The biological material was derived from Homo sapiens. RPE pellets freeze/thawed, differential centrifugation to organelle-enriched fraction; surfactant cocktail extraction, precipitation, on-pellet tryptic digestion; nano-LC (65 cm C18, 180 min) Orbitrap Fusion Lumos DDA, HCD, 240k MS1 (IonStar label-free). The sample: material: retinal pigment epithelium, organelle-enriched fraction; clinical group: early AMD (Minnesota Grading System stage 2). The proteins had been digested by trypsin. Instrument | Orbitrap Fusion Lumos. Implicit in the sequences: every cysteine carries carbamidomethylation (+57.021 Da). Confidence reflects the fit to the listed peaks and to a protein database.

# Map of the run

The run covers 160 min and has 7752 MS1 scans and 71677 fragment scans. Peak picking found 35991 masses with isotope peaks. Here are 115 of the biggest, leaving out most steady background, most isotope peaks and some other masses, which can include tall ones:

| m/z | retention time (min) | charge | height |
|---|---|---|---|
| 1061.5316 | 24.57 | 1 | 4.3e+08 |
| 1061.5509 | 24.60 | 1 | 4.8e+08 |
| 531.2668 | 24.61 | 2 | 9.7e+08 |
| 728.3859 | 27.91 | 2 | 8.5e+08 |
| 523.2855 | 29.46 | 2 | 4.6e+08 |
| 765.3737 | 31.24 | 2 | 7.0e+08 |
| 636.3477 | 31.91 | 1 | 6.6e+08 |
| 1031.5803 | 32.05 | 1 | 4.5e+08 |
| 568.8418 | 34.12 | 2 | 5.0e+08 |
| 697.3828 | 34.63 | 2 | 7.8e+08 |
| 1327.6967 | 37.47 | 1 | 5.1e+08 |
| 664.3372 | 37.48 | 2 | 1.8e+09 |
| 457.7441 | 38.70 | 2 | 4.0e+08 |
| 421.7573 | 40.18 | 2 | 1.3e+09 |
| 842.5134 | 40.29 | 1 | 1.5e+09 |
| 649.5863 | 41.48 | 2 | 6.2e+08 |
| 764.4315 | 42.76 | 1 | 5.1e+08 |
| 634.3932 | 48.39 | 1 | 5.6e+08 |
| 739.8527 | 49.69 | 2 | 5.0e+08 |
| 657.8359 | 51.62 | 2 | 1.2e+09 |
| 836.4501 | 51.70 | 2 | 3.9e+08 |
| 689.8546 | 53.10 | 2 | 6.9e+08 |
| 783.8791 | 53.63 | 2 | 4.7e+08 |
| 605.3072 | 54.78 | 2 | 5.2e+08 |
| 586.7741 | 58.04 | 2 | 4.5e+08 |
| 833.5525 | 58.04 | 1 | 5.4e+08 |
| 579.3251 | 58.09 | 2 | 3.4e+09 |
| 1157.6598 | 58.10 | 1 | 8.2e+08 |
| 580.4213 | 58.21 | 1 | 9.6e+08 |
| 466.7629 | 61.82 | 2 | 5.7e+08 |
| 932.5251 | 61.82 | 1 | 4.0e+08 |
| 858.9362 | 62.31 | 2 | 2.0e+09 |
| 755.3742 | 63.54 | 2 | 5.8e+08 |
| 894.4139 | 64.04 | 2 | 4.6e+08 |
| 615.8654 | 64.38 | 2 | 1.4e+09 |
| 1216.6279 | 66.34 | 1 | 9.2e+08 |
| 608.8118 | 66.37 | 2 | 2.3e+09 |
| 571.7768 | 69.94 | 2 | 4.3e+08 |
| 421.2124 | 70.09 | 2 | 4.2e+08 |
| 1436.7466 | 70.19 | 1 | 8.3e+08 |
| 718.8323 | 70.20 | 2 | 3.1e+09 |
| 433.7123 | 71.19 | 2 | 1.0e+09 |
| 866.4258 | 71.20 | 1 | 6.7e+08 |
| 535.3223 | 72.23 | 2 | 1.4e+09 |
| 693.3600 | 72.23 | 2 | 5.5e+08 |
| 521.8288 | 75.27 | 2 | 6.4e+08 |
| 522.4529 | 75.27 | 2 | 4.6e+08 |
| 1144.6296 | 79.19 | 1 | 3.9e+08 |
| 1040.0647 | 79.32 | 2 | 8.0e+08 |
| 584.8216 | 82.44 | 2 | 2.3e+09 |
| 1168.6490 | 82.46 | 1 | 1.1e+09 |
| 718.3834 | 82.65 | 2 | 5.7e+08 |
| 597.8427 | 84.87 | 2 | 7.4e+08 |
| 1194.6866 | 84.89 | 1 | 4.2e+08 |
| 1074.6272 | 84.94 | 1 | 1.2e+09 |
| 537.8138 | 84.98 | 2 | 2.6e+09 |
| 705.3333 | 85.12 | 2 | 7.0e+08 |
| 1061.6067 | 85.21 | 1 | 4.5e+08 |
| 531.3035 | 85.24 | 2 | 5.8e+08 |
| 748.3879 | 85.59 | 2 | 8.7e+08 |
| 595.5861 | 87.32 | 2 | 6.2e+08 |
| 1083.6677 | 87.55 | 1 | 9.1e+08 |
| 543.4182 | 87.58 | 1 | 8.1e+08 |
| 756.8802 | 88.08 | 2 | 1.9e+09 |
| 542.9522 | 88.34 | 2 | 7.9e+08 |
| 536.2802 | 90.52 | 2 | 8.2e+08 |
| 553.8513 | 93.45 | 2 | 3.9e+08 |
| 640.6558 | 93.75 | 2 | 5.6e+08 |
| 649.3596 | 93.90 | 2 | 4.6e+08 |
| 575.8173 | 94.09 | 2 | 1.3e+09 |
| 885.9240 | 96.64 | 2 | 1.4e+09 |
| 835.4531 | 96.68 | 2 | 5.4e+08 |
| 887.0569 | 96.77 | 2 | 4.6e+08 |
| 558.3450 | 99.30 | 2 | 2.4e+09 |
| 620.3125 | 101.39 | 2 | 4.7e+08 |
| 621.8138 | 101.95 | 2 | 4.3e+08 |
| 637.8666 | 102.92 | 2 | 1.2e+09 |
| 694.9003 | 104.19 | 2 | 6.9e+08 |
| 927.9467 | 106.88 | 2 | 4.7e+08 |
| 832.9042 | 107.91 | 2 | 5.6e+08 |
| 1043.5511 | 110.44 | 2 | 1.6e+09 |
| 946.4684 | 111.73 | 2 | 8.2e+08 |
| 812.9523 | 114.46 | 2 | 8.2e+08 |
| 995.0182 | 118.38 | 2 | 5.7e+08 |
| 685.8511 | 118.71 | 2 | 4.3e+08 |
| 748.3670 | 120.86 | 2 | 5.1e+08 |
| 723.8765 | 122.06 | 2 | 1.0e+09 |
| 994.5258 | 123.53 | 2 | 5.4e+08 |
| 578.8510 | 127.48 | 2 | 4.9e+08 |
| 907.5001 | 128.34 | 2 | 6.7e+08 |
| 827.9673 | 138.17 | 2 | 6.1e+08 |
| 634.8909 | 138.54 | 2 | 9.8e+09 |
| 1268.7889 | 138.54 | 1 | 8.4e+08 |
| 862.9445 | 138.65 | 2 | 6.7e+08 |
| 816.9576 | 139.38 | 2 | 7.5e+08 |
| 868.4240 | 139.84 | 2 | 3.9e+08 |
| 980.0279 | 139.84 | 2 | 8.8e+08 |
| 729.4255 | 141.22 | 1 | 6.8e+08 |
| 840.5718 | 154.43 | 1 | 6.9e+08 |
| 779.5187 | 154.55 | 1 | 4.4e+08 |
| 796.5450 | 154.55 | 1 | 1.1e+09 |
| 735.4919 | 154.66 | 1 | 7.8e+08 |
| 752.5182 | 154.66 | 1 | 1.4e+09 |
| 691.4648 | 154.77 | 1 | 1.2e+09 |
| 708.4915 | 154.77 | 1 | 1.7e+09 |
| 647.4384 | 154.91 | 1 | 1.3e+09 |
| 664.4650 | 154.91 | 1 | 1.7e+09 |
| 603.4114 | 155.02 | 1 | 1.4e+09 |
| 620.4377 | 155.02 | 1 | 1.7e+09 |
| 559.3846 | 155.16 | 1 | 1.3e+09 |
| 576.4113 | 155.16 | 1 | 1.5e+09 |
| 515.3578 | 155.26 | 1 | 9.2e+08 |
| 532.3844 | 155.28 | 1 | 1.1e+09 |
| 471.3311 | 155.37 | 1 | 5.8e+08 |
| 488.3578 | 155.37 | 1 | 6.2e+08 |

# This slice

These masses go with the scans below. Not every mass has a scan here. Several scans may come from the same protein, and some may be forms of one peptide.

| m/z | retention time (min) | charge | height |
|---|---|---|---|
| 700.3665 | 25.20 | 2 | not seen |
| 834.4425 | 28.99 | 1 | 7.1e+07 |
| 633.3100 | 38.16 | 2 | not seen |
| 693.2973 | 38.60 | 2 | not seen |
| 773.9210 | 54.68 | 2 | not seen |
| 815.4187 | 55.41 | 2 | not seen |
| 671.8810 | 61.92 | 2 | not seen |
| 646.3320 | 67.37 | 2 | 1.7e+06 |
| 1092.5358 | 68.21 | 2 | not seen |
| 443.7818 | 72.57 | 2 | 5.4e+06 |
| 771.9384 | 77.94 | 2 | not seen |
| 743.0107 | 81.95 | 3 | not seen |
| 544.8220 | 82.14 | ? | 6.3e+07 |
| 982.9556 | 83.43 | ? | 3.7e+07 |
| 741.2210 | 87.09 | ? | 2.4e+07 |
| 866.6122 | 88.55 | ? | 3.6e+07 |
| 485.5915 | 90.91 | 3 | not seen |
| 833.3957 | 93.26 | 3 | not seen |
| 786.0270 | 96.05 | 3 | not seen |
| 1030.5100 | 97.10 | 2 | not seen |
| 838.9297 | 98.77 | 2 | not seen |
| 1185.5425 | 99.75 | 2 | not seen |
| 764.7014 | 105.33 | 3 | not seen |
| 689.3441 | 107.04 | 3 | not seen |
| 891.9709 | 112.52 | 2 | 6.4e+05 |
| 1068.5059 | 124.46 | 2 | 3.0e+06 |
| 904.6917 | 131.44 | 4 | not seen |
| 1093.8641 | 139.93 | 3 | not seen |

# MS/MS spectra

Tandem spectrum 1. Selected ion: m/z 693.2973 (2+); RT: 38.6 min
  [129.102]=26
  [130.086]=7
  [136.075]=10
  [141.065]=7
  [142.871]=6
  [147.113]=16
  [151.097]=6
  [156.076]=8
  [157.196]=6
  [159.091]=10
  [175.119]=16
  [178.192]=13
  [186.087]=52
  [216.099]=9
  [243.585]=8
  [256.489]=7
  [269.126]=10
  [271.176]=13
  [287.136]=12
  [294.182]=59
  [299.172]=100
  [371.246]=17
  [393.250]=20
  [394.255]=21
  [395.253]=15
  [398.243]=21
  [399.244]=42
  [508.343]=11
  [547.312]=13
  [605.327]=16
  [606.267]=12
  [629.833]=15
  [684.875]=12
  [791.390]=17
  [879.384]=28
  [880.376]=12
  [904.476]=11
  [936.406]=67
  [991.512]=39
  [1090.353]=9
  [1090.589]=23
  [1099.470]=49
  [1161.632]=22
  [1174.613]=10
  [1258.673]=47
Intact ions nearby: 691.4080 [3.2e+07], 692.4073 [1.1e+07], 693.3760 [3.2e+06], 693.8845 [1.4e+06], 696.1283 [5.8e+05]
Peptide: ASQYGWSGNMER, 90%
Source protein: Endoplasmin (HSP90B1, P14625) (or a close relative)
Identified fragments: immonium Y = 136.08 | b2-H2O = 141.07 | immonium W = 159.09 | y1 = 175.12 | b3-H2O = 269.13 | b3 = 287.14 | y5 = 606.27 | y7 = 879.38 | y8 = 936.41 | y9 = 1099.47

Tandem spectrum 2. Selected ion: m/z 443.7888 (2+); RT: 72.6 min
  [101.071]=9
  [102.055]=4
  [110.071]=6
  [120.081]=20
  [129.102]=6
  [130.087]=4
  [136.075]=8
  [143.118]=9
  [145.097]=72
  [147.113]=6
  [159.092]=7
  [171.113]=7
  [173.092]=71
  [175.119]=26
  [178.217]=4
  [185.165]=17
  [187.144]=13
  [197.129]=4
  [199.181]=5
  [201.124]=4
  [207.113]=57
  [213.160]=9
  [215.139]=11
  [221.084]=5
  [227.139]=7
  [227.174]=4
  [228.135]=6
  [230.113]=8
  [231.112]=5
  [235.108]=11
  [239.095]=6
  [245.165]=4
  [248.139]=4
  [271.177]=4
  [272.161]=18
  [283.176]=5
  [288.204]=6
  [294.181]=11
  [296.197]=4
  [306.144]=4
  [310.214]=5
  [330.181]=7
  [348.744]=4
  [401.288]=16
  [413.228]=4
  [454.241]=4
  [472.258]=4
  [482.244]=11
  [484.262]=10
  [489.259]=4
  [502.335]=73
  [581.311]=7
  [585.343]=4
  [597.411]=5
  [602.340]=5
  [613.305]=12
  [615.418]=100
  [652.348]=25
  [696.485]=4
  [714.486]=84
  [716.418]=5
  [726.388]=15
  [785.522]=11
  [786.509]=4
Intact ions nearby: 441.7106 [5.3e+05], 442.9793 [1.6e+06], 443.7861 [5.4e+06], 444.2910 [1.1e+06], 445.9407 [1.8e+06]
Peptide: TAVLTLIR, 99%
Source protein: Transforming acidic coiled-coil-containing protein 1 (TACC1, O75410)
Identified fragments: AV-CO internal = 143.12 | a2 = 145.10 | AV internal = 171.11 | b2 = 173.09 | y1 = 175.12 | VL-CO internal = 185.17 | LT-CO internal = 187.14 | LT-H2O internal = 197.13 | LI-CO internal = 199.18 | VL internal = 213.16 | LT internal = 215.14 | LI internal = 227.17 | y2-NH3 = 271.18 | b3 = 272.16 | y2 = 288.20 | y6-H2O(2+) = 348.74 | y3 = 401.29 | y4 = 502.34 | y5-H2O = 597.41 | y5 = 615.42 | y6 = 714.49 | y7 = 785.52

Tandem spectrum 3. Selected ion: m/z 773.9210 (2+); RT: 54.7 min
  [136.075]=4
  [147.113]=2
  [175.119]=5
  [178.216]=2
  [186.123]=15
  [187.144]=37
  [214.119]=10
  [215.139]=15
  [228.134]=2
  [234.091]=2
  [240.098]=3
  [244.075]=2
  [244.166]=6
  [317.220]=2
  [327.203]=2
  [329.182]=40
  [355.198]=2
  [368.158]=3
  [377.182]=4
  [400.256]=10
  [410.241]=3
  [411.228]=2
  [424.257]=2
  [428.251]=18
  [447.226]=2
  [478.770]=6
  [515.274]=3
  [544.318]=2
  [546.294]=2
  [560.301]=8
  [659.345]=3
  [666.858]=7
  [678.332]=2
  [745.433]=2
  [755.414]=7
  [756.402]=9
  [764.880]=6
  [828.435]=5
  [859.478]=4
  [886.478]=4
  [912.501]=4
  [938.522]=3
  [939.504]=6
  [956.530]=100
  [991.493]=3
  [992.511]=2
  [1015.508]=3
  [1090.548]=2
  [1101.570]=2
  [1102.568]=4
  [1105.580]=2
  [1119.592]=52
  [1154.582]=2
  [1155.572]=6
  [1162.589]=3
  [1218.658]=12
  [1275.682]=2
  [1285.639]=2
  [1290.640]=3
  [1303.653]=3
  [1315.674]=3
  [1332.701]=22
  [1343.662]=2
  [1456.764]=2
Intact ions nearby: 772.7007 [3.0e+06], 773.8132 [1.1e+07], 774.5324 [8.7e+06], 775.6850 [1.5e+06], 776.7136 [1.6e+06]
Peptide: TINVYPNFRPTPK, 99%
Source protein: NADH dehydrogenase [ubiquinone] 1 beta subcomplex subunit 4 (NDUFB4, O95168)
Identified fragments: immonium Y = 136.08 | y1 = 147.11 | NV-CO internal = 186.12 | a2 = 187.14 | NV internal = 214.12 | b2 = 215.14 | IN internal = 228.13 | y2 = 244.17 | y3-H2O = 327.20 | b3 = 329.18 | NVY internal = 377.18 | a4 = 400.26 | b4-H2O = 410.24 | b4-NH3 = 411.23 | y4-H2O = 424.26 | b4 = 428.25 | y8(2+) = 478.77 | PNFR internal = 515.27 | y9(2+) = 560.30 | y11(2+) = 666.86 | y6 = 745.43 | y7 = 859.48 | y8-H2O = 938.52 | y8-NH3 = 939.50 | y8 = 956.53 | y9-H2O = 1101.57 | y9-NH3 = 1102.57 | b9 = 1105.58 | y9 = 1119.59 | y10 = 1218.66 | y11-NH3 = 1315.67 | y11 = 1332.70
Probably co-isolated: QQQFENLDQQLR/2 at m/z 773.88, with y1 = 175.12 | y4 = 544.32 | y5 = 659.35 | y7 = 886.48 | y9 = 1162.59 | y10 = 1290.64

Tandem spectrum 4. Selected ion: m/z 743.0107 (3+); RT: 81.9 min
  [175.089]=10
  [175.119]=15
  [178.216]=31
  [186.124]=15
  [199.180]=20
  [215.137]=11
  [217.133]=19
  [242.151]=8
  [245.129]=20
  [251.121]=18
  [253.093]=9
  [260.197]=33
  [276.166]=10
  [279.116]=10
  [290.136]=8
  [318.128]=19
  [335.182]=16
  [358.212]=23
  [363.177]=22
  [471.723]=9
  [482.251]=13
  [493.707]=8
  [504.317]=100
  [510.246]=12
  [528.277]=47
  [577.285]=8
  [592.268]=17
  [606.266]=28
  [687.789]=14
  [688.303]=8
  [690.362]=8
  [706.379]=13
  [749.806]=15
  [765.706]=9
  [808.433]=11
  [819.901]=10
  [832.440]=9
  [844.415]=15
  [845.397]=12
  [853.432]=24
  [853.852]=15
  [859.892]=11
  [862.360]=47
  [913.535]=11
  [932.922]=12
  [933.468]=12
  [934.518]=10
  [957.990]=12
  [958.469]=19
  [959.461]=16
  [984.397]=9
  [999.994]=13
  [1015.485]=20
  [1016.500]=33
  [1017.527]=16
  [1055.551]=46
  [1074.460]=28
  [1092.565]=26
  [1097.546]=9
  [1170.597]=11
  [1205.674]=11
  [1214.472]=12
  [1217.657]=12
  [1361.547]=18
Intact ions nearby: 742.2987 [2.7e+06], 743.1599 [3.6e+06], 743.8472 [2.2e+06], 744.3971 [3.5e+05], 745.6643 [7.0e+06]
Peptide: GPAHFYATNDHYFSDPFLK, 99%
Source protein: Serum paraoxonase/arylesterase 2 (PON2, Q15165)
Identified fragments: y2 = 260.20 | a4 = 335.18 | PFL internal = 358.21 | b4 = 363.18 | a5 = 482.25 | y4 = 504.32 | b5 = 510.25 | y9(2+) = 577.29 | b11(2+) = 606.27 | b12(2+) = 687.79 | y6 = 706.38 | b8 = 845.40 | y7 = 853.43 | b15-NH3(2+) = 853.85 | b15(2+) = 862.36 | y15(2+) = 932.92 | y8 = 1016.50 | b10 = 1074.46

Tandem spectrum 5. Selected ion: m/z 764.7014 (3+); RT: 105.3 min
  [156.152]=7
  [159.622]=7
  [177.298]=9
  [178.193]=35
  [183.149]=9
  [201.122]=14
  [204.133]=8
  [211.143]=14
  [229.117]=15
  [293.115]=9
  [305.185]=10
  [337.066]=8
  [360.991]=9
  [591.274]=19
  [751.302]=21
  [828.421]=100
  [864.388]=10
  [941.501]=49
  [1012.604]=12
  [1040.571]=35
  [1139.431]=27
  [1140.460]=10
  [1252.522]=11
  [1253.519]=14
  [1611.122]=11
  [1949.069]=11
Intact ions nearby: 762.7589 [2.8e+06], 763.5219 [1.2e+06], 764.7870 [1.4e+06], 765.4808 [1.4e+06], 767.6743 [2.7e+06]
Peptide: RISAEGVDIVLDCLCGDNTGK, 90%
Source protein: Synaptic vesicle membrane protein VAT-1 homolog-like (VAT1L, Q9HCJ6)
Identified fragments: IS internal = 201.12 | y2 = 204.13 | DI internal = 229.12 | y3 = 305.19 | y6 = 591.27 | y7 = 751.30 | b8 = 828.42 | y8 = 864.39 | b9 = 941.50 | b10 = 1040.57 | y10 = 1139.43 | y11 = 1252.52 | y11 iso1 = 1253.52

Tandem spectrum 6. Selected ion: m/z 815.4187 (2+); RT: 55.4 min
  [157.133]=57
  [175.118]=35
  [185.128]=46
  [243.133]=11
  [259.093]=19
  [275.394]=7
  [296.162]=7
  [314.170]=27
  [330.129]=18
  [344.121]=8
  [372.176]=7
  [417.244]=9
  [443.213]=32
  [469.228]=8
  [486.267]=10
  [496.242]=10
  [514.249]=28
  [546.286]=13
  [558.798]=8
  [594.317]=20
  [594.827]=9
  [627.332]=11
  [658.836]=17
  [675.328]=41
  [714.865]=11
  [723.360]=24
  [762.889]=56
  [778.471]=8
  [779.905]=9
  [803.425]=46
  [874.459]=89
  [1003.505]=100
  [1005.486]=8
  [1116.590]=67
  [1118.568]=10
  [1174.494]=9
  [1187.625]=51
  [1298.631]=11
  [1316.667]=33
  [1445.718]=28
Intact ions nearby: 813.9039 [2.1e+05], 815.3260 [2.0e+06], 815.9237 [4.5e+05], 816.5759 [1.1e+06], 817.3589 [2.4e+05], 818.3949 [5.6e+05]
Peptide: ALEEALEAKEELER, 99%
Source protein: Myosin-11 (MYH11, P35749)
Identified fragments: a2 = 157.13 | y1 = 175.12 | b2 = 185.13 | LE internal = 243.13 | EE internal = 259.09 | b3-H2O = 296.16 | b3 = 314.17 | EEA internal = 330.13 | LEE internal = 372.18 | y3 = 417.24 | b4 = 443.21 | b5-H2O = 496.24 | b5 = 514.25 | y4 = 546.29 | y9(2+) = 558.80 | y10(2+) = 594.32 | b6 = 627.33 | y11(2+) = 658.84 | y5 = 675.33 | y12(2+) = 723.36 | y13(2+) = 779.91 | y6 = 803.43 | y7 = 874.46 | y8 = 1003.51 | y9 = 1116.59 | y10 = 1187.63 | y11 = 1316.67 | y12 = 1445.72

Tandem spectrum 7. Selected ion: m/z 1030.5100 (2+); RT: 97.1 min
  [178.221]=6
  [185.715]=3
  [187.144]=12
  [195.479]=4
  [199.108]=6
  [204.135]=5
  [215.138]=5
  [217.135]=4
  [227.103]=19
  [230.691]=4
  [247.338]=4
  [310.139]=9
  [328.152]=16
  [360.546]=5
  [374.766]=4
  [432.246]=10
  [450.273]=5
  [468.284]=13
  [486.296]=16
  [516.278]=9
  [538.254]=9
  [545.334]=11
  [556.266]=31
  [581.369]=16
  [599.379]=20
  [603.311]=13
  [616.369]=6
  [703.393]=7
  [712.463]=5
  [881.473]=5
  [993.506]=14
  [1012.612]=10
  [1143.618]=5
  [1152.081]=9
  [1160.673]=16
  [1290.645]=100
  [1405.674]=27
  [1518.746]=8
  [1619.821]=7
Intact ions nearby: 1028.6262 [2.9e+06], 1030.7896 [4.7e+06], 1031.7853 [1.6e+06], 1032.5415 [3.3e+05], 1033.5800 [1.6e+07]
Peptide: TLPETLDPAEYNISPE(+14.02)TR, 30%; alternatively TLPETLDPAEYNISPETR(+14.02), 10%
The fragments leave the site open.
Source protein: NADH dehydrogenase [ubiquinone] 1 beta subcomplex subunit 4 (NDUFB4, O95168), if the peptide is right
Identified fragments, assuming the first: a2 = 187.14 | PE-CO internal = 199.11 | b2 = 215.14 | PE internal = 227.10 | PET-H2O internal = 310.14 | PET internal = 328.15 | y4 = 516.28 | PETLD internal = 556.27 | y5 = 603.31 | y8 = 993.51 | y11 = 1290.65 | y12 = 1405.67 | y13 = 1518.75 | y14 = 1619.82

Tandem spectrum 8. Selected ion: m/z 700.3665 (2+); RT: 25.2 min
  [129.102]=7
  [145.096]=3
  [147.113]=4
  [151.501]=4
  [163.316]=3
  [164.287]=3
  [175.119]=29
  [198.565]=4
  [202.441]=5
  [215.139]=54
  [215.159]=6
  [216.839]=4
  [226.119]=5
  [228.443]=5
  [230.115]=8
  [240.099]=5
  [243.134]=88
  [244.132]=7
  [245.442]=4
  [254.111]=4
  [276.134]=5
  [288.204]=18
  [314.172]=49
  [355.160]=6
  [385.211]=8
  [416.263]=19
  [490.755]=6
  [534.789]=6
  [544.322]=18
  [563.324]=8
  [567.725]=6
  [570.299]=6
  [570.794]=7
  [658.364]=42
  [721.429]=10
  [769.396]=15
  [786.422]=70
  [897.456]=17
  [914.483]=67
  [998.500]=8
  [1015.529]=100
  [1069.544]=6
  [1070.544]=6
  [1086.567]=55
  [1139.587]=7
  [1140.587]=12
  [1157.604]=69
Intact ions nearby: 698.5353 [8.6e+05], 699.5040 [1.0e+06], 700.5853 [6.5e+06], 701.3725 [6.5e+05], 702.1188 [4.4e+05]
Peptide: LEAATQQNQQLR, 99%
Source protein: Golgin subfamily A member 2 (GOLGA2, Q08379)
Identified fragments: y1 = 175.12 | a2 = 215.14 | AAT-H2O internal = 226.12 | TQ internal = 230.12 | b2 = 243.13 | AAT internal = 244.13 | y2 = 288.20 | b3 = 314.17 | b4 = 385.21 | y3 = 416.26 | y4 = 544.32 | y10-H2O(2+) = 570.30 | y10-NH3(2+) = 570.79 | y5 = 658.36 | y6-NH3 = 769.40 | y6 = 786.42 | y7-NH3 = 897.46 | y7 = 914.48 | y8-NH3 = 998.50 | y8 = 1015.53 | y9-NH3 = 1069.54 | y9-NH3 iso1 = 1070.54 | y9 = 1086.57 | y10-H2O = 1139.59 | y10-NH3 = 1140.59 | y10 = 1157.60

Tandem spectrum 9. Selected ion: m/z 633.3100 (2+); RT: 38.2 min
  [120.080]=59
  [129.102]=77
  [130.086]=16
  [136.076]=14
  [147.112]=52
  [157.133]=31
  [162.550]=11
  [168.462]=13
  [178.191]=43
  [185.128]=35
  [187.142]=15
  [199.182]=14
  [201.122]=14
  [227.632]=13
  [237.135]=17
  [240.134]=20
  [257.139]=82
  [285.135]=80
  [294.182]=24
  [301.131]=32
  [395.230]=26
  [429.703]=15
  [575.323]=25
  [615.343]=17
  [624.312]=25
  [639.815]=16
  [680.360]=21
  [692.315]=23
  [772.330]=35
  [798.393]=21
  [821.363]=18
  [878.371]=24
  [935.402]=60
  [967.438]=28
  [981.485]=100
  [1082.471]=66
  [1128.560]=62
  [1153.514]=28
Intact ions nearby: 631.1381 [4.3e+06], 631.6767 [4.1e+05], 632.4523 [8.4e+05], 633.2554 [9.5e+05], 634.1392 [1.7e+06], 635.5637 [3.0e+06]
Peptide: HFTAEGEVTFK, 99%
Source protein: Endoplasmin (HSP90B1, P14625) (or a close relative)
Identified fragments: immonium F = 120.08 | y1-H2O = 129.10 | y1-NH3 = 130.09 | y1 = 147.11 | VT internal = 201.12 | a2 = 257.14 | b2 = 285.14 | y2 = 294.18 | y3 = 395.23 | prec-H2O(2+) = 624.31 | y6 = 680.36 | b7 = 772.33 | y9 = 981.49 | y10 = 1128.56

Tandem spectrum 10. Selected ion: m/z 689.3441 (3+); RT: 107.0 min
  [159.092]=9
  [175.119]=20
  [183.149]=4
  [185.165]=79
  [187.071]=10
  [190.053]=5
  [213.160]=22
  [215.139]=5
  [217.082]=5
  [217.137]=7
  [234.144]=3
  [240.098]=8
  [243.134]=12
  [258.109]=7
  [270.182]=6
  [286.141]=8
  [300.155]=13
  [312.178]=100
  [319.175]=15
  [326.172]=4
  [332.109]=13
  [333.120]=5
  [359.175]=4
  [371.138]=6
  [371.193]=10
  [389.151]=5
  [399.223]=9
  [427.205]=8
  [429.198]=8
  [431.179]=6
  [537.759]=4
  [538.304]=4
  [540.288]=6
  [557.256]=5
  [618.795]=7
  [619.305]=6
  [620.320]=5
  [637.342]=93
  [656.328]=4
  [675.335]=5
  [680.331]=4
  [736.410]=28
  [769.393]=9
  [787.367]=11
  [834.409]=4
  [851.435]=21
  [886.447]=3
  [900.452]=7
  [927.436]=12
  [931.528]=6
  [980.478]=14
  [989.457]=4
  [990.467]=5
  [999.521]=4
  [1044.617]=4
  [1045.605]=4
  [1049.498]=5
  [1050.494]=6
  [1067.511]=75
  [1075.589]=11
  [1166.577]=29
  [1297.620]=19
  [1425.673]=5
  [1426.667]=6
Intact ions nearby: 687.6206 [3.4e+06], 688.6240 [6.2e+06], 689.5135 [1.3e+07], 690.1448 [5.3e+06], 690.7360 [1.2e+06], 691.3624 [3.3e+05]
Peptide: IVGELEQMVSEDVPLDHR, 99%
Source protein: Vigilin (HDLBP, Q00341)
Identified fragments: y1 = 175.12 | a2 = 185.17 | GE internal = 187.07 | b2 = 213.16 | EL-CO internal = 215.14 | SE internal = 217.08 | EQ-H2O internal = 240.10 | EL internal = 243.13 | EQ internal = 258.11 | b3 = 270.18 | VGE internal = 286.14 | GEL internal = 300.16 | y2 = 312.18 | y5(2+) = 319.18 | PLD internal = 326.17 | SED internal = 332.11 | QMV internal = 359.18 | EQM-H2O internal = 371.14 | LEQ internal = 371.19 | EQM internal = 389.15 | b4 = 399.22 | y3 = 427.21 | GELE internal = 429.20 | VSED internal = 431.18 | y4 = 540.29 | y5-NH3 = 620.32 | y5 = 637.34 | y6 = 736.41 | y14(2+) = 834.41 | y7 = 851.44 | b8 = 900.45 | y16(2+) = 927.44 | y8 = 980.48 | b9 = 999.52 | y9-H2O = 1049.50 | y9-NH3 = 1050.49 | y9 = 1067.51 | y10 = 1166.58 | y11 = 1297.62 | y12 = 1425.67 | y12 iso1 = 1426.67

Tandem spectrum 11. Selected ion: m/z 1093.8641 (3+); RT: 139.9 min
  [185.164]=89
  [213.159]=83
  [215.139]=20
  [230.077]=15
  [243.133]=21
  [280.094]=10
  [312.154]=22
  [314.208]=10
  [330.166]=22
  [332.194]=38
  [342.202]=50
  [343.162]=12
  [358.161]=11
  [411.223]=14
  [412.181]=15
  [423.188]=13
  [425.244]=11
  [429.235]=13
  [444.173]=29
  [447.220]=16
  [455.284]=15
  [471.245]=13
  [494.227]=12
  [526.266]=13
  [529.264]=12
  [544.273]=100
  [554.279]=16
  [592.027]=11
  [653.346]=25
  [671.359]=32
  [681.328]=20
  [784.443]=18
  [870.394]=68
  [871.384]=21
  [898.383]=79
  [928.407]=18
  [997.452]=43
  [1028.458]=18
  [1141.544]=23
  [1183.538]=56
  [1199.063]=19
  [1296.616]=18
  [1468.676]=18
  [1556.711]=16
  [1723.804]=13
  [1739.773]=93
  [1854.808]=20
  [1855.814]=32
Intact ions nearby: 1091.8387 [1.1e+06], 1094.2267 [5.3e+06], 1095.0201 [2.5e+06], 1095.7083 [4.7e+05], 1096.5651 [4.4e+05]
Peptide: VLELDTLVDNLSIDPSSGDIWVGCHPN(+0.98)GQK, 99%
Source protein: Serum paraoxonase/arylesterase 2 (PON2, Q15165)
Identified fragments: a2 = 185.16 | b2 = 213.16 | TL internal = 215.14 | DN internal = 230.08 | LE internal = 243.13 | LDT-H2O internal = 312.15 | a3 = 314.21 | LDT internal = 330.17 | y3 = 332.19 | b3 = 342.20 | DNL internal = 343.16 | ELD internal = 358.16 | DTLV internal = 429.24 | PSSGD internal = 444.17 | y4 = 447.22 | b4 = 455.28 | LELD internal = 471.25 | y5 = 544.27 | b6-H2O = 653.35 | b6 = 671.36 | y6 = 681.33 | b7 = 784.44 | y16(2+) = 870.39 | y8 = 898.38 | y9 = 997.45 | y21(2+) = 1141.54 | y10 = 1183.54 | y22(2+) = 1199.06 | y11 = 1296.62 | y13 = 1468.68 | y16 = 1739.77 | y17 = 1854.81 | y17 iso1 = 1855.81

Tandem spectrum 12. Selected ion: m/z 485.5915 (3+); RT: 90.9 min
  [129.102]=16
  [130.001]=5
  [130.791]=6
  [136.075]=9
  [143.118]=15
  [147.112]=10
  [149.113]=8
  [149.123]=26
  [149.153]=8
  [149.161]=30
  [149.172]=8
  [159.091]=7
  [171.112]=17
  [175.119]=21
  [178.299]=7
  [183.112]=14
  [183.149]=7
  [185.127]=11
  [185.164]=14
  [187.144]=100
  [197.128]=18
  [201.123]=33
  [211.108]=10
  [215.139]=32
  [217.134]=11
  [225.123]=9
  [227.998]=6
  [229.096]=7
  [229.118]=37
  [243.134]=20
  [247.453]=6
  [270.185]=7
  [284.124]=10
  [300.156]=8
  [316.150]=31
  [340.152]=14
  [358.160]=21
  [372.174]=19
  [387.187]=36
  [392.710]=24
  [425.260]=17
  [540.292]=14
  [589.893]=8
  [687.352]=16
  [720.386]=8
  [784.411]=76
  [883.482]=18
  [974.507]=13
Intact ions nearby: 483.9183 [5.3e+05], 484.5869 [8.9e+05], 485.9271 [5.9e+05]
Peptide: TIEVEVPFDLHR, 99%
Source protein: Vigilin (HDLBP, Q00341)
Identified fragments: y1 = 175.12 | a2 = 187.14 | b2-H2O = 197.13 | b2 = 215.14 | EVE-H2O internal = 340.15 | EVE internal = 358.16 | y6(2+) = 392.71 | y3 = 425.26 | y4 = 540.29 | y5 = 687.35 | y6 = 784.41 | y7 = 883.48

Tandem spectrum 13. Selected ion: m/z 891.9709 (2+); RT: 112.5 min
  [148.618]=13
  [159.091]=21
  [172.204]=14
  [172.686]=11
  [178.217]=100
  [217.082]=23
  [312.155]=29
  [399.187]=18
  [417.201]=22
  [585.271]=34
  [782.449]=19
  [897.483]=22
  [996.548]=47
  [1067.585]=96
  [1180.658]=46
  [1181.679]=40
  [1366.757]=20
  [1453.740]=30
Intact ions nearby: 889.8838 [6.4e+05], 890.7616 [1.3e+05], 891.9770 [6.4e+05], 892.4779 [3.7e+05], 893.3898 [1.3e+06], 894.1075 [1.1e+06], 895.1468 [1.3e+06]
Peptide: DTLSWLAVDNVAHTIK, 90%
Source protein: Major histocompatibility complex class I-related protein 1 (MR1, Q95460)
Identified fragments: immonium W = 159.09 | b2 = 217.08 | b3-H2O = 312.16 | b4-H2O = 399.19 | b4 = 417.20 | b5-H2O = 585.27 | y7 = 782.45 | y8 = 897.48 | y9 = 996.55 | y10 = 1067.59 | y11 = 1180.66 | y12 = 1366.76

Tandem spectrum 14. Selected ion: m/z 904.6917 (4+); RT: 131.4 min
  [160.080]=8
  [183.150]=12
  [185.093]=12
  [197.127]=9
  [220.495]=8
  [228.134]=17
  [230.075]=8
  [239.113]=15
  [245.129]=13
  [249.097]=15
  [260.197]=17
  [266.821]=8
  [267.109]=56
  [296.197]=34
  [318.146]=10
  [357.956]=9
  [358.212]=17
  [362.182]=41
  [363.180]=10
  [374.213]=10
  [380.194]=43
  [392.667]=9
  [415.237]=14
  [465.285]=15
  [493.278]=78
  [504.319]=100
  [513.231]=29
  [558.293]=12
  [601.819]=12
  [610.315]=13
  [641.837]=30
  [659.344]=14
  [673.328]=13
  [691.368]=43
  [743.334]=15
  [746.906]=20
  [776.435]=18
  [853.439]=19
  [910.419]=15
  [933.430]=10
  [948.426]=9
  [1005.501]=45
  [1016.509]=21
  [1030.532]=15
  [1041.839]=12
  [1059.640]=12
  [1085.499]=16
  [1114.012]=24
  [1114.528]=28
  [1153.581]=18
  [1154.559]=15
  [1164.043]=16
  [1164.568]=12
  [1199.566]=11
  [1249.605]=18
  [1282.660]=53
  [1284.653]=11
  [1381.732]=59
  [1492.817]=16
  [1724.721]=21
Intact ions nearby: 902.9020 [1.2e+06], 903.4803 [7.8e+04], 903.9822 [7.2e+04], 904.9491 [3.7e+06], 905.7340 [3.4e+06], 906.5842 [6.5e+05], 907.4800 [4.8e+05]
Against scan 4, the neutral mass is about 1388.73 Da heavier. The peaks in common include that scan's y2, y4, y7 and y8.
Peptide: HELLPSVNDITAVGPAHFYATNDHYFSDPFLK, 90%
Source protein: Serum paraoxonase/arylesterase 2 (PON2, Q15165)
Identified fragments: PS internal = 185.09 | AVG internal = 228.13 | a2 = 239.11 | PF internal = 245.13 | b2-H2O = 249.10 | y2 = 260.20 | b2 = 267.11 | PFL internal = 358.21 | b3-H2O = 362.18 | GPAH internal = 363.18 | b3 = 380.19 | a4 = 465.29 | b4 = 493.28 | y4 = 504.32 | PSVND internal = 513.23 | b11(2+) = 610.32 | b6-H2O = 659.34 | b7 = 776.44 | y7 = 853.44 | b9 = 1005.50 | y8 = 1016.51 | y28(3+) = 1041.84 | y18(2+) = 1085.50 | y19(2+) = 1114.01 | y9 = 1153.58 | y20-H2O(2+) = 1154.56 | y22(2+) = 1249.61

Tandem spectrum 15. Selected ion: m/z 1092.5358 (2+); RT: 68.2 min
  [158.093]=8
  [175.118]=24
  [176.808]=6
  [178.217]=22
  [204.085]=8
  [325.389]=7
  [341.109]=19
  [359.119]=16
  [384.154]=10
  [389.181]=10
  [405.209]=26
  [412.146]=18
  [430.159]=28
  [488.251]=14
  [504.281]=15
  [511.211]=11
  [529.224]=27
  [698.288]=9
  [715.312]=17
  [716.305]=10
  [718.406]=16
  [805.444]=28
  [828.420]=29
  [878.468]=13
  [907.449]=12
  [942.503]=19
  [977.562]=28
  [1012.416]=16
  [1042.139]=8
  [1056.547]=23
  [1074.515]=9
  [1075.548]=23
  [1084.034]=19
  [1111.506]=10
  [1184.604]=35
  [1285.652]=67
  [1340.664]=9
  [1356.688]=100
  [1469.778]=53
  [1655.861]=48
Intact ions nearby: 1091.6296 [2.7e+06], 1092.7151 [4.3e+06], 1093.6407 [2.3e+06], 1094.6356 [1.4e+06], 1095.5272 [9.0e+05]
Peptide: ENDAVWLATQNHSTLVTER, 99%
Source protein: ARF GTPase-activating protein GIT1 (GIT1, Q9Y2X7)
Identified fragments: y1-NH3 = 158.09 | y1 = 175.12 | b3-H2O = 341.11 | b3 = 359.12 | y3 = 405.21 | b4-H2O = 412.15 | b4 = 430.16 | y4 = 504.28 | b5-H2O = 511.21 | b5 = 529.22 | b6-NH3 = 698.29 | b6 = 715.31 | y6 = 718.41 | y7 = 805.44 | y14(2+) = 828.42 | y8 = 942.50 | y9 = 1056.55 | prec-NH3(2+) = 1084.03 | b10-NH3 = 1111.51 | y10 = 1184.60 | y11 = 1285.65 | y12 = 1356.69 | y13 = 1469.78 | y14 = 1655.86

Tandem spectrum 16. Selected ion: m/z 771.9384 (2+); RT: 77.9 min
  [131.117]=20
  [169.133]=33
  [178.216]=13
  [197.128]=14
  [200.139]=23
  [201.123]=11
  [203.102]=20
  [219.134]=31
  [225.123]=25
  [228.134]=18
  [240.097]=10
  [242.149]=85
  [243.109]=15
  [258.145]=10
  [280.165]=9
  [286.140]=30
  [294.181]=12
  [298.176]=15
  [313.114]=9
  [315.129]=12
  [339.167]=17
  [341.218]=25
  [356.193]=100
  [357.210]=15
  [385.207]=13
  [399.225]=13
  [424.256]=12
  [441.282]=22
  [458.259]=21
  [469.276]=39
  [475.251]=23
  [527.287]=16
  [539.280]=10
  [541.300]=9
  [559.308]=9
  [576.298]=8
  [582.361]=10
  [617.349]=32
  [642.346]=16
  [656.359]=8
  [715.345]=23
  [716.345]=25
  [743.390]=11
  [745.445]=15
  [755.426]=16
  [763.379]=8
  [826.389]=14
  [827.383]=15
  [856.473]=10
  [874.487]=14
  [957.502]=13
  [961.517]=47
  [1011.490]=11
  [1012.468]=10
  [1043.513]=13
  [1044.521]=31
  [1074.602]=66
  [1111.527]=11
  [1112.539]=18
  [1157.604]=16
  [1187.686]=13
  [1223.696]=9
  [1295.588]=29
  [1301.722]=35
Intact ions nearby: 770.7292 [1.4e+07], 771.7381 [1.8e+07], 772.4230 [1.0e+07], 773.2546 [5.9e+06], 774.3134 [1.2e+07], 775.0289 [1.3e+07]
Peptide: IQNILSEKPTVTTV, 99%
Source protein: Serum paraoxonase/arylesterase 2 (PON2, Q15165)
Identified fragments: NI-CO internal = 200.14 | y2-H2O = 201.12 | TT internal = 203.10 | y2 = 219.13 | b2-NH3 = 225.12 | NI internal = 228.13 | b2 = 242.15 | QN internal = 243.11 | EK internal = 258.15 | PTV-H2O internal = 280.17 | PTV internal = 298.18 | b3-NH3 = 339.17 | NIL internal = 341.22 | b3 = 356.19 | PTVT internal = 399.23 | a4 = 441.28 | LSEK internal = 458.26 | b4 = 469.28 | b5 = 582.36 | y6 = 617.35 | y7 = 745.45 | y8-H2O = 856.47 | y8 = 874.49 | y9 = 961.52 | y10 = 1074.60 | y11 = 1187.69 | b11 = 1223.70 | y12 = 1301.72

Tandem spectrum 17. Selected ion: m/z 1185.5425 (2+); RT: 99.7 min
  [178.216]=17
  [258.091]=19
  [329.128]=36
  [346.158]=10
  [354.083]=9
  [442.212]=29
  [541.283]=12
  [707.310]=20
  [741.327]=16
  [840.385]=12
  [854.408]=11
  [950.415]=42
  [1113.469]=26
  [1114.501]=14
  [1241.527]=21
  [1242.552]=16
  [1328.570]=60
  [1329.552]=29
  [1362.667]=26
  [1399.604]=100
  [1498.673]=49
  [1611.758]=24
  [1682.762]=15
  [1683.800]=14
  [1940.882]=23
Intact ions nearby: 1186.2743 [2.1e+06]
Peptide: LTESPCALVASQYGWSGNME(+14.02)R, 30%; alternatively LTESPCALVASQYGWSGNMER(+14.02), 10%
The fragments leave the site open.
Source protein: Endoplasmin (HSP90B1, P14625), if the peptide is right
Identified fragments, assuming the first: PC internal = 258.09 | PCA internal = 329.13 | PCAL internal = 442.21 | PCALV internal = 541.28 | y6 = 707.31 | b7-H2O = 741.33 | b8-H2O = 854.41 | y8 = 950.42 | y9 = 1113.47 | y10 = 1241.53 | y11 = 1328.57 | y12 = 1399.60 | y13 = 1498.67 | y14 = 1611.76

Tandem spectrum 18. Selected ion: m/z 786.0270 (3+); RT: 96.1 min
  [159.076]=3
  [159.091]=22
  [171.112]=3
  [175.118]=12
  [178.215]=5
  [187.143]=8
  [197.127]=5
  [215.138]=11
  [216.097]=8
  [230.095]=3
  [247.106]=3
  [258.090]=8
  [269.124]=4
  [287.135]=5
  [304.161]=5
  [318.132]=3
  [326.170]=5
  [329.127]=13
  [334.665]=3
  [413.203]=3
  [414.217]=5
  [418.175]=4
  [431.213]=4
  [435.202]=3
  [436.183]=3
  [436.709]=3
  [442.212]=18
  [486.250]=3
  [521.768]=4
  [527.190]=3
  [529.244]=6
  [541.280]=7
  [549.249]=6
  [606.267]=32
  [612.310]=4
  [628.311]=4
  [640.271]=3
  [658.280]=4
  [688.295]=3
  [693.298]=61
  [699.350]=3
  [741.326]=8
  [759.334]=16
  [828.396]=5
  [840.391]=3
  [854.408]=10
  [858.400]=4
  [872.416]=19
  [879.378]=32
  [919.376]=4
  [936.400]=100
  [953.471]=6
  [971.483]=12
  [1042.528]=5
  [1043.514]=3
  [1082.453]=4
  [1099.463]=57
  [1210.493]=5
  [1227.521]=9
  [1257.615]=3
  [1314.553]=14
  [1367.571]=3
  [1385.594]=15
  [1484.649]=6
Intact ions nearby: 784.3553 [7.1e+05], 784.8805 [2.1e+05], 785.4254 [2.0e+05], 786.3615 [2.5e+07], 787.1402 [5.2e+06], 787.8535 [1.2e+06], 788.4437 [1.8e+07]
Against scan 1, this peptide measures about 970.48 Da heavier. The peaks in common include that scan's y1, y5, y7, y8 and y9. Moved by the same mass: scan 1's b3 to 1257.62 (b12 here).
Peptide: LTESPCALVASQYGWSGNMER, 99%
Source protein: Endoplasmin (HSP90B1, P14625)
Identified fragments: AS internal = 159.08 | immonium W = 159.09 | VA internal = 171.11 | y1 = 175.12 | a2 = 187.14 | b2-H2O = 197.13 | b2 = 215.14 | SQ internal = 216.10 | PC-CO internal = 230.10 | PC internal = 258.09 | y2-NH3 = 287.14 | y2 = 304.16 | TES internal = 318.13 | b3-H2O = 326.17 | PCA internal = 329.13 | b4-H2O = 413.20 | y3-NH3 = 418.18 | b4 = 431.21 | y3 = 435.20 | SQYG internal = 436.18 | PCAL internal = 442.21 | PCALV internal = 541.28 | y4 = 549.25 | y5 = 606.27 | b6 = 688.30 | y6 = 693.30 | b7-H2O = 741.33 | b7 = 759.33 | b8-H2O = 854.41 | b8 = 872.42 | y7 = 879.38 | y8-NH3 = 919.38 | y8 = 936.40 | b9-H2O = 953.47 | b9 = 971.48 | b10 = 1042.53 | y9 = 1099.46 | y10-NH3 = 1210.49 | y10 = 1227.52 | b12 = 1257.62 | y11 = 1314.55 | y12-H2O = 1367.57 | y12 = 1385.59 | y13 = 1484.65

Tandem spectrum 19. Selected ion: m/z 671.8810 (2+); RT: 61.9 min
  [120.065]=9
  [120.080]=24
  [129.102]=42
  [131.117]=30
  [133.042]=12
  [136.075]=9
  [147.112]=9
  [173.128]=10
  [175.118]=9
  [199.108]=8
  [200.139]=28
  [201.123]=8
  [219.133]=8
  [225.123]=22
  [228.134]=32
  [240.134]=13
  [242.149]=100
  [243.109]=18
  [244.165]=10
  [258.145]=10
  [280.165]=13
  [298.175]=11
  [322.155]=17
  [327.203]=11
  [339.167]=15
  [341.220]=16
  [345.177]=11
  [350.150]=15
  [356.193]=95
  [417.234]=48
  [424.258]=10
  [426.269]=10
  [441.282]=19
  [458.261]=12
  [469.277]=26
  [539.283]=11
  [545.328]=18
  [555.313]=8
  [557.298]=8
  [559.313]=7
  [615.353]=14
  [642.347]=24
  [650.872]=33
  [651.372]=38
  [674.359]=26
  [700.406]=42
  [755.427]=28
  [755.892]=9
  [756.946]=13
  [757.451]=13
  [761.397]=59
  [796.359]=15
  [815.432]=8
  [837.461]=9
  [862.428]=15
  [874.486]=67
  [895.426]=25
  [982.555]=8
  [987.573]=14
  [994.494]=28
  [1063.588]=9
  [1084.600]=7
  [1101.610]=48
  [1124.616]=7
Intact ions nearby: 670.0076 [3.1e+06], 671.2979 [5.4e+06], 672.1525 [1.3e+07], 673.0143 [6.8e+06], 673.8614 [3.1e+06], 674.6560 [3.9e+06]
Relative to scan 16, this peptide measures about 200.11 Da lighter. Shared peaks include that scan's b2, b3 and b4. Moved by the same mass: that scan's y6 to 417.23 (y4 here), y7 to 545.33 (y5 here), y9 to 761.40 (y7 here), y10 to 874.49 (y8 here), y11 to 987.57 (y9 here).
Peptide: IQNILSEKPTVT, 99%
Source protein: Serum paraoxonase/arylesterase 2 (PON2, Q15165)
Identified fragments: y1 = 120.07 | PT internal = 199.11 | NI-CO internal = 200.14 | y2-H2O = 201.12 | y2 = 219.13 | b2-NH3 = 225.12 | NI internal = 228.13 | EK-H2O internal = 240.13 | b2 = 242.15 | QN internal = 243.11 | EK internal = 258.15 | PTV-H2O internal = 280.17 | PTV internal = 298.18 | KPT internal = 327.20 | b3-NH3 = 339.17 | NIL internal = 341.22 | SEK internal = 345.18 | b3 = 356.19 | y4 = 417.23 | KPTV internal = 426.27 | a4 = 441.28 | LSEK internal = 458.26 | b4 = 469.28 | y5 = 545.33 | b6-H2O = 651.37 | y7 = 761.40 | y8 = 874.49 | y9 = 987.57 | y10 = 1101.61 | b10 = 1124.62

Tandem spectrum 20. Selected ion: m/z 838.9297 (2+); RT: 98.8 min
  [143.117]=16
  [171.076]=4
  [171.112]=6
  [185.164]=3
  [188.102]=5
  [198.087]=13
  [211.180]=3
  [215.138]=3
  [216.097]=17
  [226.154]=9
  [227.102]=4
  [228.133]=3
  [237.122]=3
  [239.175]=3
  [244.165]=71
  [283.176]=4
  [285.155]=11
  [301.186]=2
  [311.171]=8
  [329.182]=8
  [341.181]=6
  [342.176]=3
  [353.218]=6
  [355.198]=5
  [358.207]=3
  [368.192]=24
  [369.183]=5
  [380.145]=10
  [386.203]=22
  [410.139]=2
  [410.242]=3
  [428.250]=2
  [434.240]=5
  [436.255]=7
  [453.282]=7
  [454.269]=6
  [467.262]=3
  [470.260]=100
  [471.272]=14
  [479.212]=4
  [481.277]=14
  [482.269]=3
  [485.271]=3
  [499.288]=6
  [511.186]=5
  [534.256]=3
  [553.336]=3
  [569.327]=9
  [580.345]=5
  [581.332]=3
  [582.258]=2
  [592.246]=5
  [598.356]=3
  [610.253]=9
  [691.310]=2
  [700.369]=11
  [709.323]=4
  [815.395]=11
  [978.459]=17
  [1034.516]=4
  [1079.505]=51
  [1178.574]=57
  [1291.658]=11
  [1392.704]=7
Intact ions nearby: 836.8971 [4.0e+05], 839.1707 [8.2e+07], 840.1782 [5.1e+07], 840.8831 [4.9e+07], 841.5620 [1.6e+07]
Peptide: GINTLVTYDMVPEPK, 99%
Source protein: Cytochrome c oxidase subunit 5A, mitochondrial (COX5A, P20674)
Identified fragments: a2 = 143.12 | b2 = 171.11 | NT-CO internal = 188.10 | NT-H2O internal = 198.09 | TL internal = 215.14 | NT internal = 216.10 | y2-H2O = 226.15 | PE internal = 227.10 | IN internal = 228.13 | y2 = 244.17 | b3 = 285.16 | INT-H2O internal = 311.17 | INT internal = 329.18 | y3-H2O = 355.20 | a4 = 358.21 | b4-H2O = 368.19 | TYD internal = 380.15 | b4 = 386.20 | YDM internal = 410.14 | NTLV internal = 428.25 | y4 = 470.26 | VTYD internal = 479.21 | b5-H2O = 481.28 | b5 = 499.29 | TYDM internal = 511.19 | y5 = 569.33 | b6-H2O = 580.35 | b6-NH3 = 581.33 | b6 = 598.36 | y6 = 700.37 | y7 = 815.40 | y8 = 978.46 | y9 = 1079.51 | y10 = 1178.57 | y11 = 1291.66 | y12 = 1392.70

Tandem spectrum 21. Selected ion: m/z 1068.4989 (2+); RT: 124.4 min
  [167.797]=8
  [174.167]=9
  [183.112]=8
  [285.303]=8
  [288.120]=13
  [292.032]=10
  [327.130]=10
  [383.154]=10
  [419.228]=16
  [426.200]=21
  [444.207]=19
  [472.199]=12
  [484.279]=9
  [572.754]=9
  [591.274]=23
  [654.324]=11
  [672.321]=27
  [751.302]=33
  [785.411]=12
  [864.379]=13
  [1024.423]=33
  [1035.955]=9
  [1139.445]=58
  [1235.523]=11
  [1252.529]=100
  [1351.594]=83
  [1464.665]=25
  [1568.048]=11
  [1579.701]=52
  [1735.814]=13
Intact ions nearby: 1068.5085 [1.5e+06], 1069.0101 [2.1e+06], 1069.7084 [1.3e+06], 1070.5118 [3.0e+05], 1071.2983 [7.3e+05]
Compared with scan 5, this peptide measures about 156.10 Da lighter. The peaks in common include that scan's y6, y7, y8, y10 and y11. Shifted by that mass: that scan's b8 to 672.32 (b7 here), b9 to 785.41 (b8 here).
Peptide: ISAEGVDIVLDCLCGDNTGK, 99%
Source protein: Synaptic vesicle membrane protein VAT-1 homolog-like (VAT1L, Q9HCJ6)
Identified fragments: b2-H2O = 183.11 | SAE internal = 288.12 | y4 = 419.23 | y6 = 591.27 | b7 = 672.32 | y7 = 751.30 | b8 = 785.41 | y8 = 864.38 | y9 = 1024.42 | y10 = 1139.45 | y11-NH3 = 1235.52 | y11 = 1252.53 | y12 = 1351.59 | y13 = 1464.67 | y14 = 1579.70 | y16 = 1735.81

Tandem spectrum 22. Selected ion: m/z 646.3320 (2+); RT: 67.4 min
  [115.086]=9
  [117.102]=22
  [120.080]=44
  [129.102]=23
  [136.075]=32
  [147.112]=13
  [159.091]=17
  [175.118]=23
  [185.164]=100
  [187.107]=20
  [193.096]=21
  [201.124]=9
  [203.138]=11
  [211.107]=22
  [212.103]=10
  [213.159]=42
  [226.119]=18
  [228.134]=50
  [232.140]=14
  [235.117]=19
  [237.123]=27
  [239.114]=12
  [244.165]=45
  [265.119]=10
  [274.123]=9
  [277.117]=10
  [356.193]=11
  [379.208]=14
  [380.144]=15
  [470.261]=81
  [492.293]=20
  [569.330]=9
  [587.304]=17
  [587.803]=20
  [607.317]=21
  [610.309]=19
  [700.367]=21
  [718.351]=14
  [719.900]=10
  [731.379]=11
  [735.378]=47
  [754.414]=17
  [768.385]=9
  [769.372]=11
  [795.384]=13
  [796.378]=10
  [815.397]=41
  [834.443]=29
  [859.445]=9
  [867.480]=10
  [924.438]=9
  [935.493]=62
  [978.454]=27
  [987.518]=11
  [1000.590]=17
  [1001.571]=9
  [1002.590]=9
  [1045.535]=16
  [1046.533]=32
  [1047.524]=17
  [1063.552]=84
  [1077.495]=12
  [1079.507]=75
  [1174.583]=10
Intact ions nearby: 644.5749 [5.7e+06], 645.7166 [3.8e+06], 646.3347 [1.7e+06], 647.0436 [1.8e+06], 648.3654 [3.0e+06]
Compared with scan 20, this peptide measures about 385.20 Da lighter. Shared peaks include that scan's y2, y4, y5, y6, y7, y8 and y9. Shifted by that mass: that scan's b6 to 213.16 (b2 here).
Peptide: LVTYDMVPEPK, 99%
Source protein: Cytochrome c oxidase subunit 5A, mitochondrial (COX5A, P20674)
Identified fragments: y1-H2O = 129.10 | immonium Y = 136.08 | y1 = 147.11 | a2 = 185.16 | b2 = 213.16 | y2 = 244.17 | TYD internal = 380.14 | y4 = 470.26 | y5 = 569.33 | y6 = 700.37 | y7 = 815.40 | y8 = 978.45 | y9 = 1079.51

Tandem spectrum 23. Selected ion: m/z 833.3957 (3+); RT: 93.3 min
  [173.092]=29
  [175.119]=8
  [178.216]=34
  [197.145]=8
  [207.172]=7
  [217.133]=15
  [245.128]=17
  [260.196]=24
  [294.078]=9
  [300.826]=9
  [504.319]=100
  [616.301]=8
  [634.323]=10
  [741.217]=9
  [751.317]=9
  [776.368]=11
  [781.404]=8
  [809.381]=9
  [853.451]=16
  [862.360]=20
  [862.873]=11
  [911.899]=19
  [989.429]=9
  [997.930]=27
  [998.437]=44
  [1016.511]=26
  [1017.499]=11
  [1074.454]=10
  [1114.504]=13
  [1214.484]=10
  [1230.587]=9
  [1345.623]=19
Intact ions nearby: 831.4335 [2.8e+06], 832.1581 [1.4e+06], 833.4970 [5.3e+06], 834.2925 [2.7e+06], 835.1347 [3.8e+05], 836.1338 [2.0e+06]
Against scan 4, this peptide measures about 271.15 Da heavier. Shared peaks include scan 4's y2, y4, y7 and y8. Moved by the same mass, divided by the ion's charge: that scan's b4 to 634.32 (b7 here), b5 to 781.40 (b8 here), b10 to 1345.62 (b13 here), b15(2+) to 997.93 (b18(2+) here).
Peptide: TAVGPAHFYATNDHYFSDPFLK, 90%
Source protein: Serum paraoxonase/arylesterase 2 (PON2, Q15165)
Identified fragments: b2 = 173.09 | PF-CO internal = 217.13 | PF internal = 245.13 | y2 = 260.20 | y4 = 504.32 | b7 = 634.32 | b8 = 781.40 | y7 = 853.45 | b18-NH3(2+) = 989.43 | b18(2+) = 997.93 | b18(2+) iso1 = 998.44 | y8 = 1016.51 | b12 = 1230.59 | b13 = 1345.62

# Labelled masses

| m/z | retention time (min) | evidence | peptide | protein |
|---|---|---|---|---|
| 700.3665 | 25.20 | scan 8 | LEAATQQNQQLR | GOLGA2 |
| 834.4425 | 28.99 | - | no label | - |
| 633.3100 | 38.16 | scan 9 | HFTAEGEVTFK | HSP90B1 (or a close relative) |
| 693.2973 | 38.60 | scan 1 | ASQYGWSGNMER | HSP90B1 (or a close relative) |
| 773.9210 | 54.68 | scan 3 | TINVYPNFRPTPK | NDUFB4 |
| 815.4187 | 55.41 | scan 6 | ALEEALEAKEELER | MYH11 |
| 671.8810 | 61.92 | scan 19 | IQNILSEKPTVT | PON2 |
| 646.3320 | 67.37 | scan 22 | LVTYDMVPEPK | COX5A |
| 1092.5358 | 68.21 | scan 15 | ENDAVWLATQNHSTLVTER | GIT1 |
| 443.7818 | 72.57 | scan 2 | TAVLTLIR | TACC1 |
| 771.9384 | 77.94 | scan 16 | IQNILSEKPTVTTV | PON2 |
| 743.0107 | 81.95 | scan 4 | GPAHFYATNDHYFSDPFLK | PON2 |
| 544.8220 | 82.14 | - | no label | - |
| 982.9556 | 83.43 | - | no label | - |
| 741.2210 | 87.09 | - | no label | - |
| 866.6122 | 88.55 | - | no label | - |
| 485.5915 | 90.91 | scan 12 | TIEVEVPFDLHR | HDLBP |
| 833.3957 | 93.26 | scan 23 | TAVGPAHFYATNDHYFSDPFLK | PON2 |
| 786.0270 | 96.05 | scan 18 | LTESPCALVASQYGWSGNMER | HSP90B1 |
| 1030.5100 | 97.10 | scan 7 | TLPETLDPAEYNISPE(+14.02)TR (only a guess) | NDUFB4, if the peptide is right |
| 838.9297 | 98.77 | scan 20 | GINTLVTYDMVPEPK | COX5A |
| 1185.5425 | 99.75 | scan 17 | LTESPCALVASQYGWSGNME(+14.02)R (only a guess) | HSP90B1, if the peptide is right |
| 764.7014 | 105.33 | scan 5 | RISAEGVDIVLDCLCGDNTGK | VAT1L |
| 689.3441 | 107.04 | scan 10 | IVGELEQMVSEDVPLDHR | HDLBP |
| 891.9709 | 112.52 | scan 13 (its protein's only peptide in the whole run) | DTLSWLAVDNVAHTIK | MR1 (rests on one peptide) |
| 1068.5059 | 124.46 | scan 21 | ISAEGVDIVLDCLCGDNTGK | VAT1L |
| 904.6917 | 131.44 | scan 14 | HELLPSVNDITAVGPAHFYATNDHYFSDPFLK | PON2 |
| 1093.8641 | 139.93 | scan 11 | VLELDTLVDNLSIDPSSGDIWVGCHPN(+0.98)GQK | PON2 |

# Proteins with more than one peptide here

- Scans 1, 9 and 18: 3 peptides of Endoplasmin (HSP90B1, P14625). These scans cover residues 374-384 and 640-660 of its 803 residues. 2 of the peptides could also come from a close relative. Scan 17 may belong here too.
- Scans 4, 11, 14, 16, 19 and 23: 6 peptides of Serum paraoxonase/arylesterase 2 (PON2, Q15165). These scans cover residues 160-191, 260-289 and 306-319 of its 354 residues.
- Scans 5 and 21: 2 peptides of Synaptic vesicle membrane protein VAT-1 homolog-like (VAT1L, Q9HCJ6). These scans cover residues 241-261 of its 419 residues.
- Scans 10 and 12: 2 peptides of Vigilin (HDLBP, Q00341). These scans cover residues 974-985 and 1120-1137 of its 1268 residues.
- Scans 20 and 22: 2 peptides of Cytochrome c oxidase subunit 5A, mitochondrial (COX5A, P20674). These scans cover residues 73-87 of its 150 residues.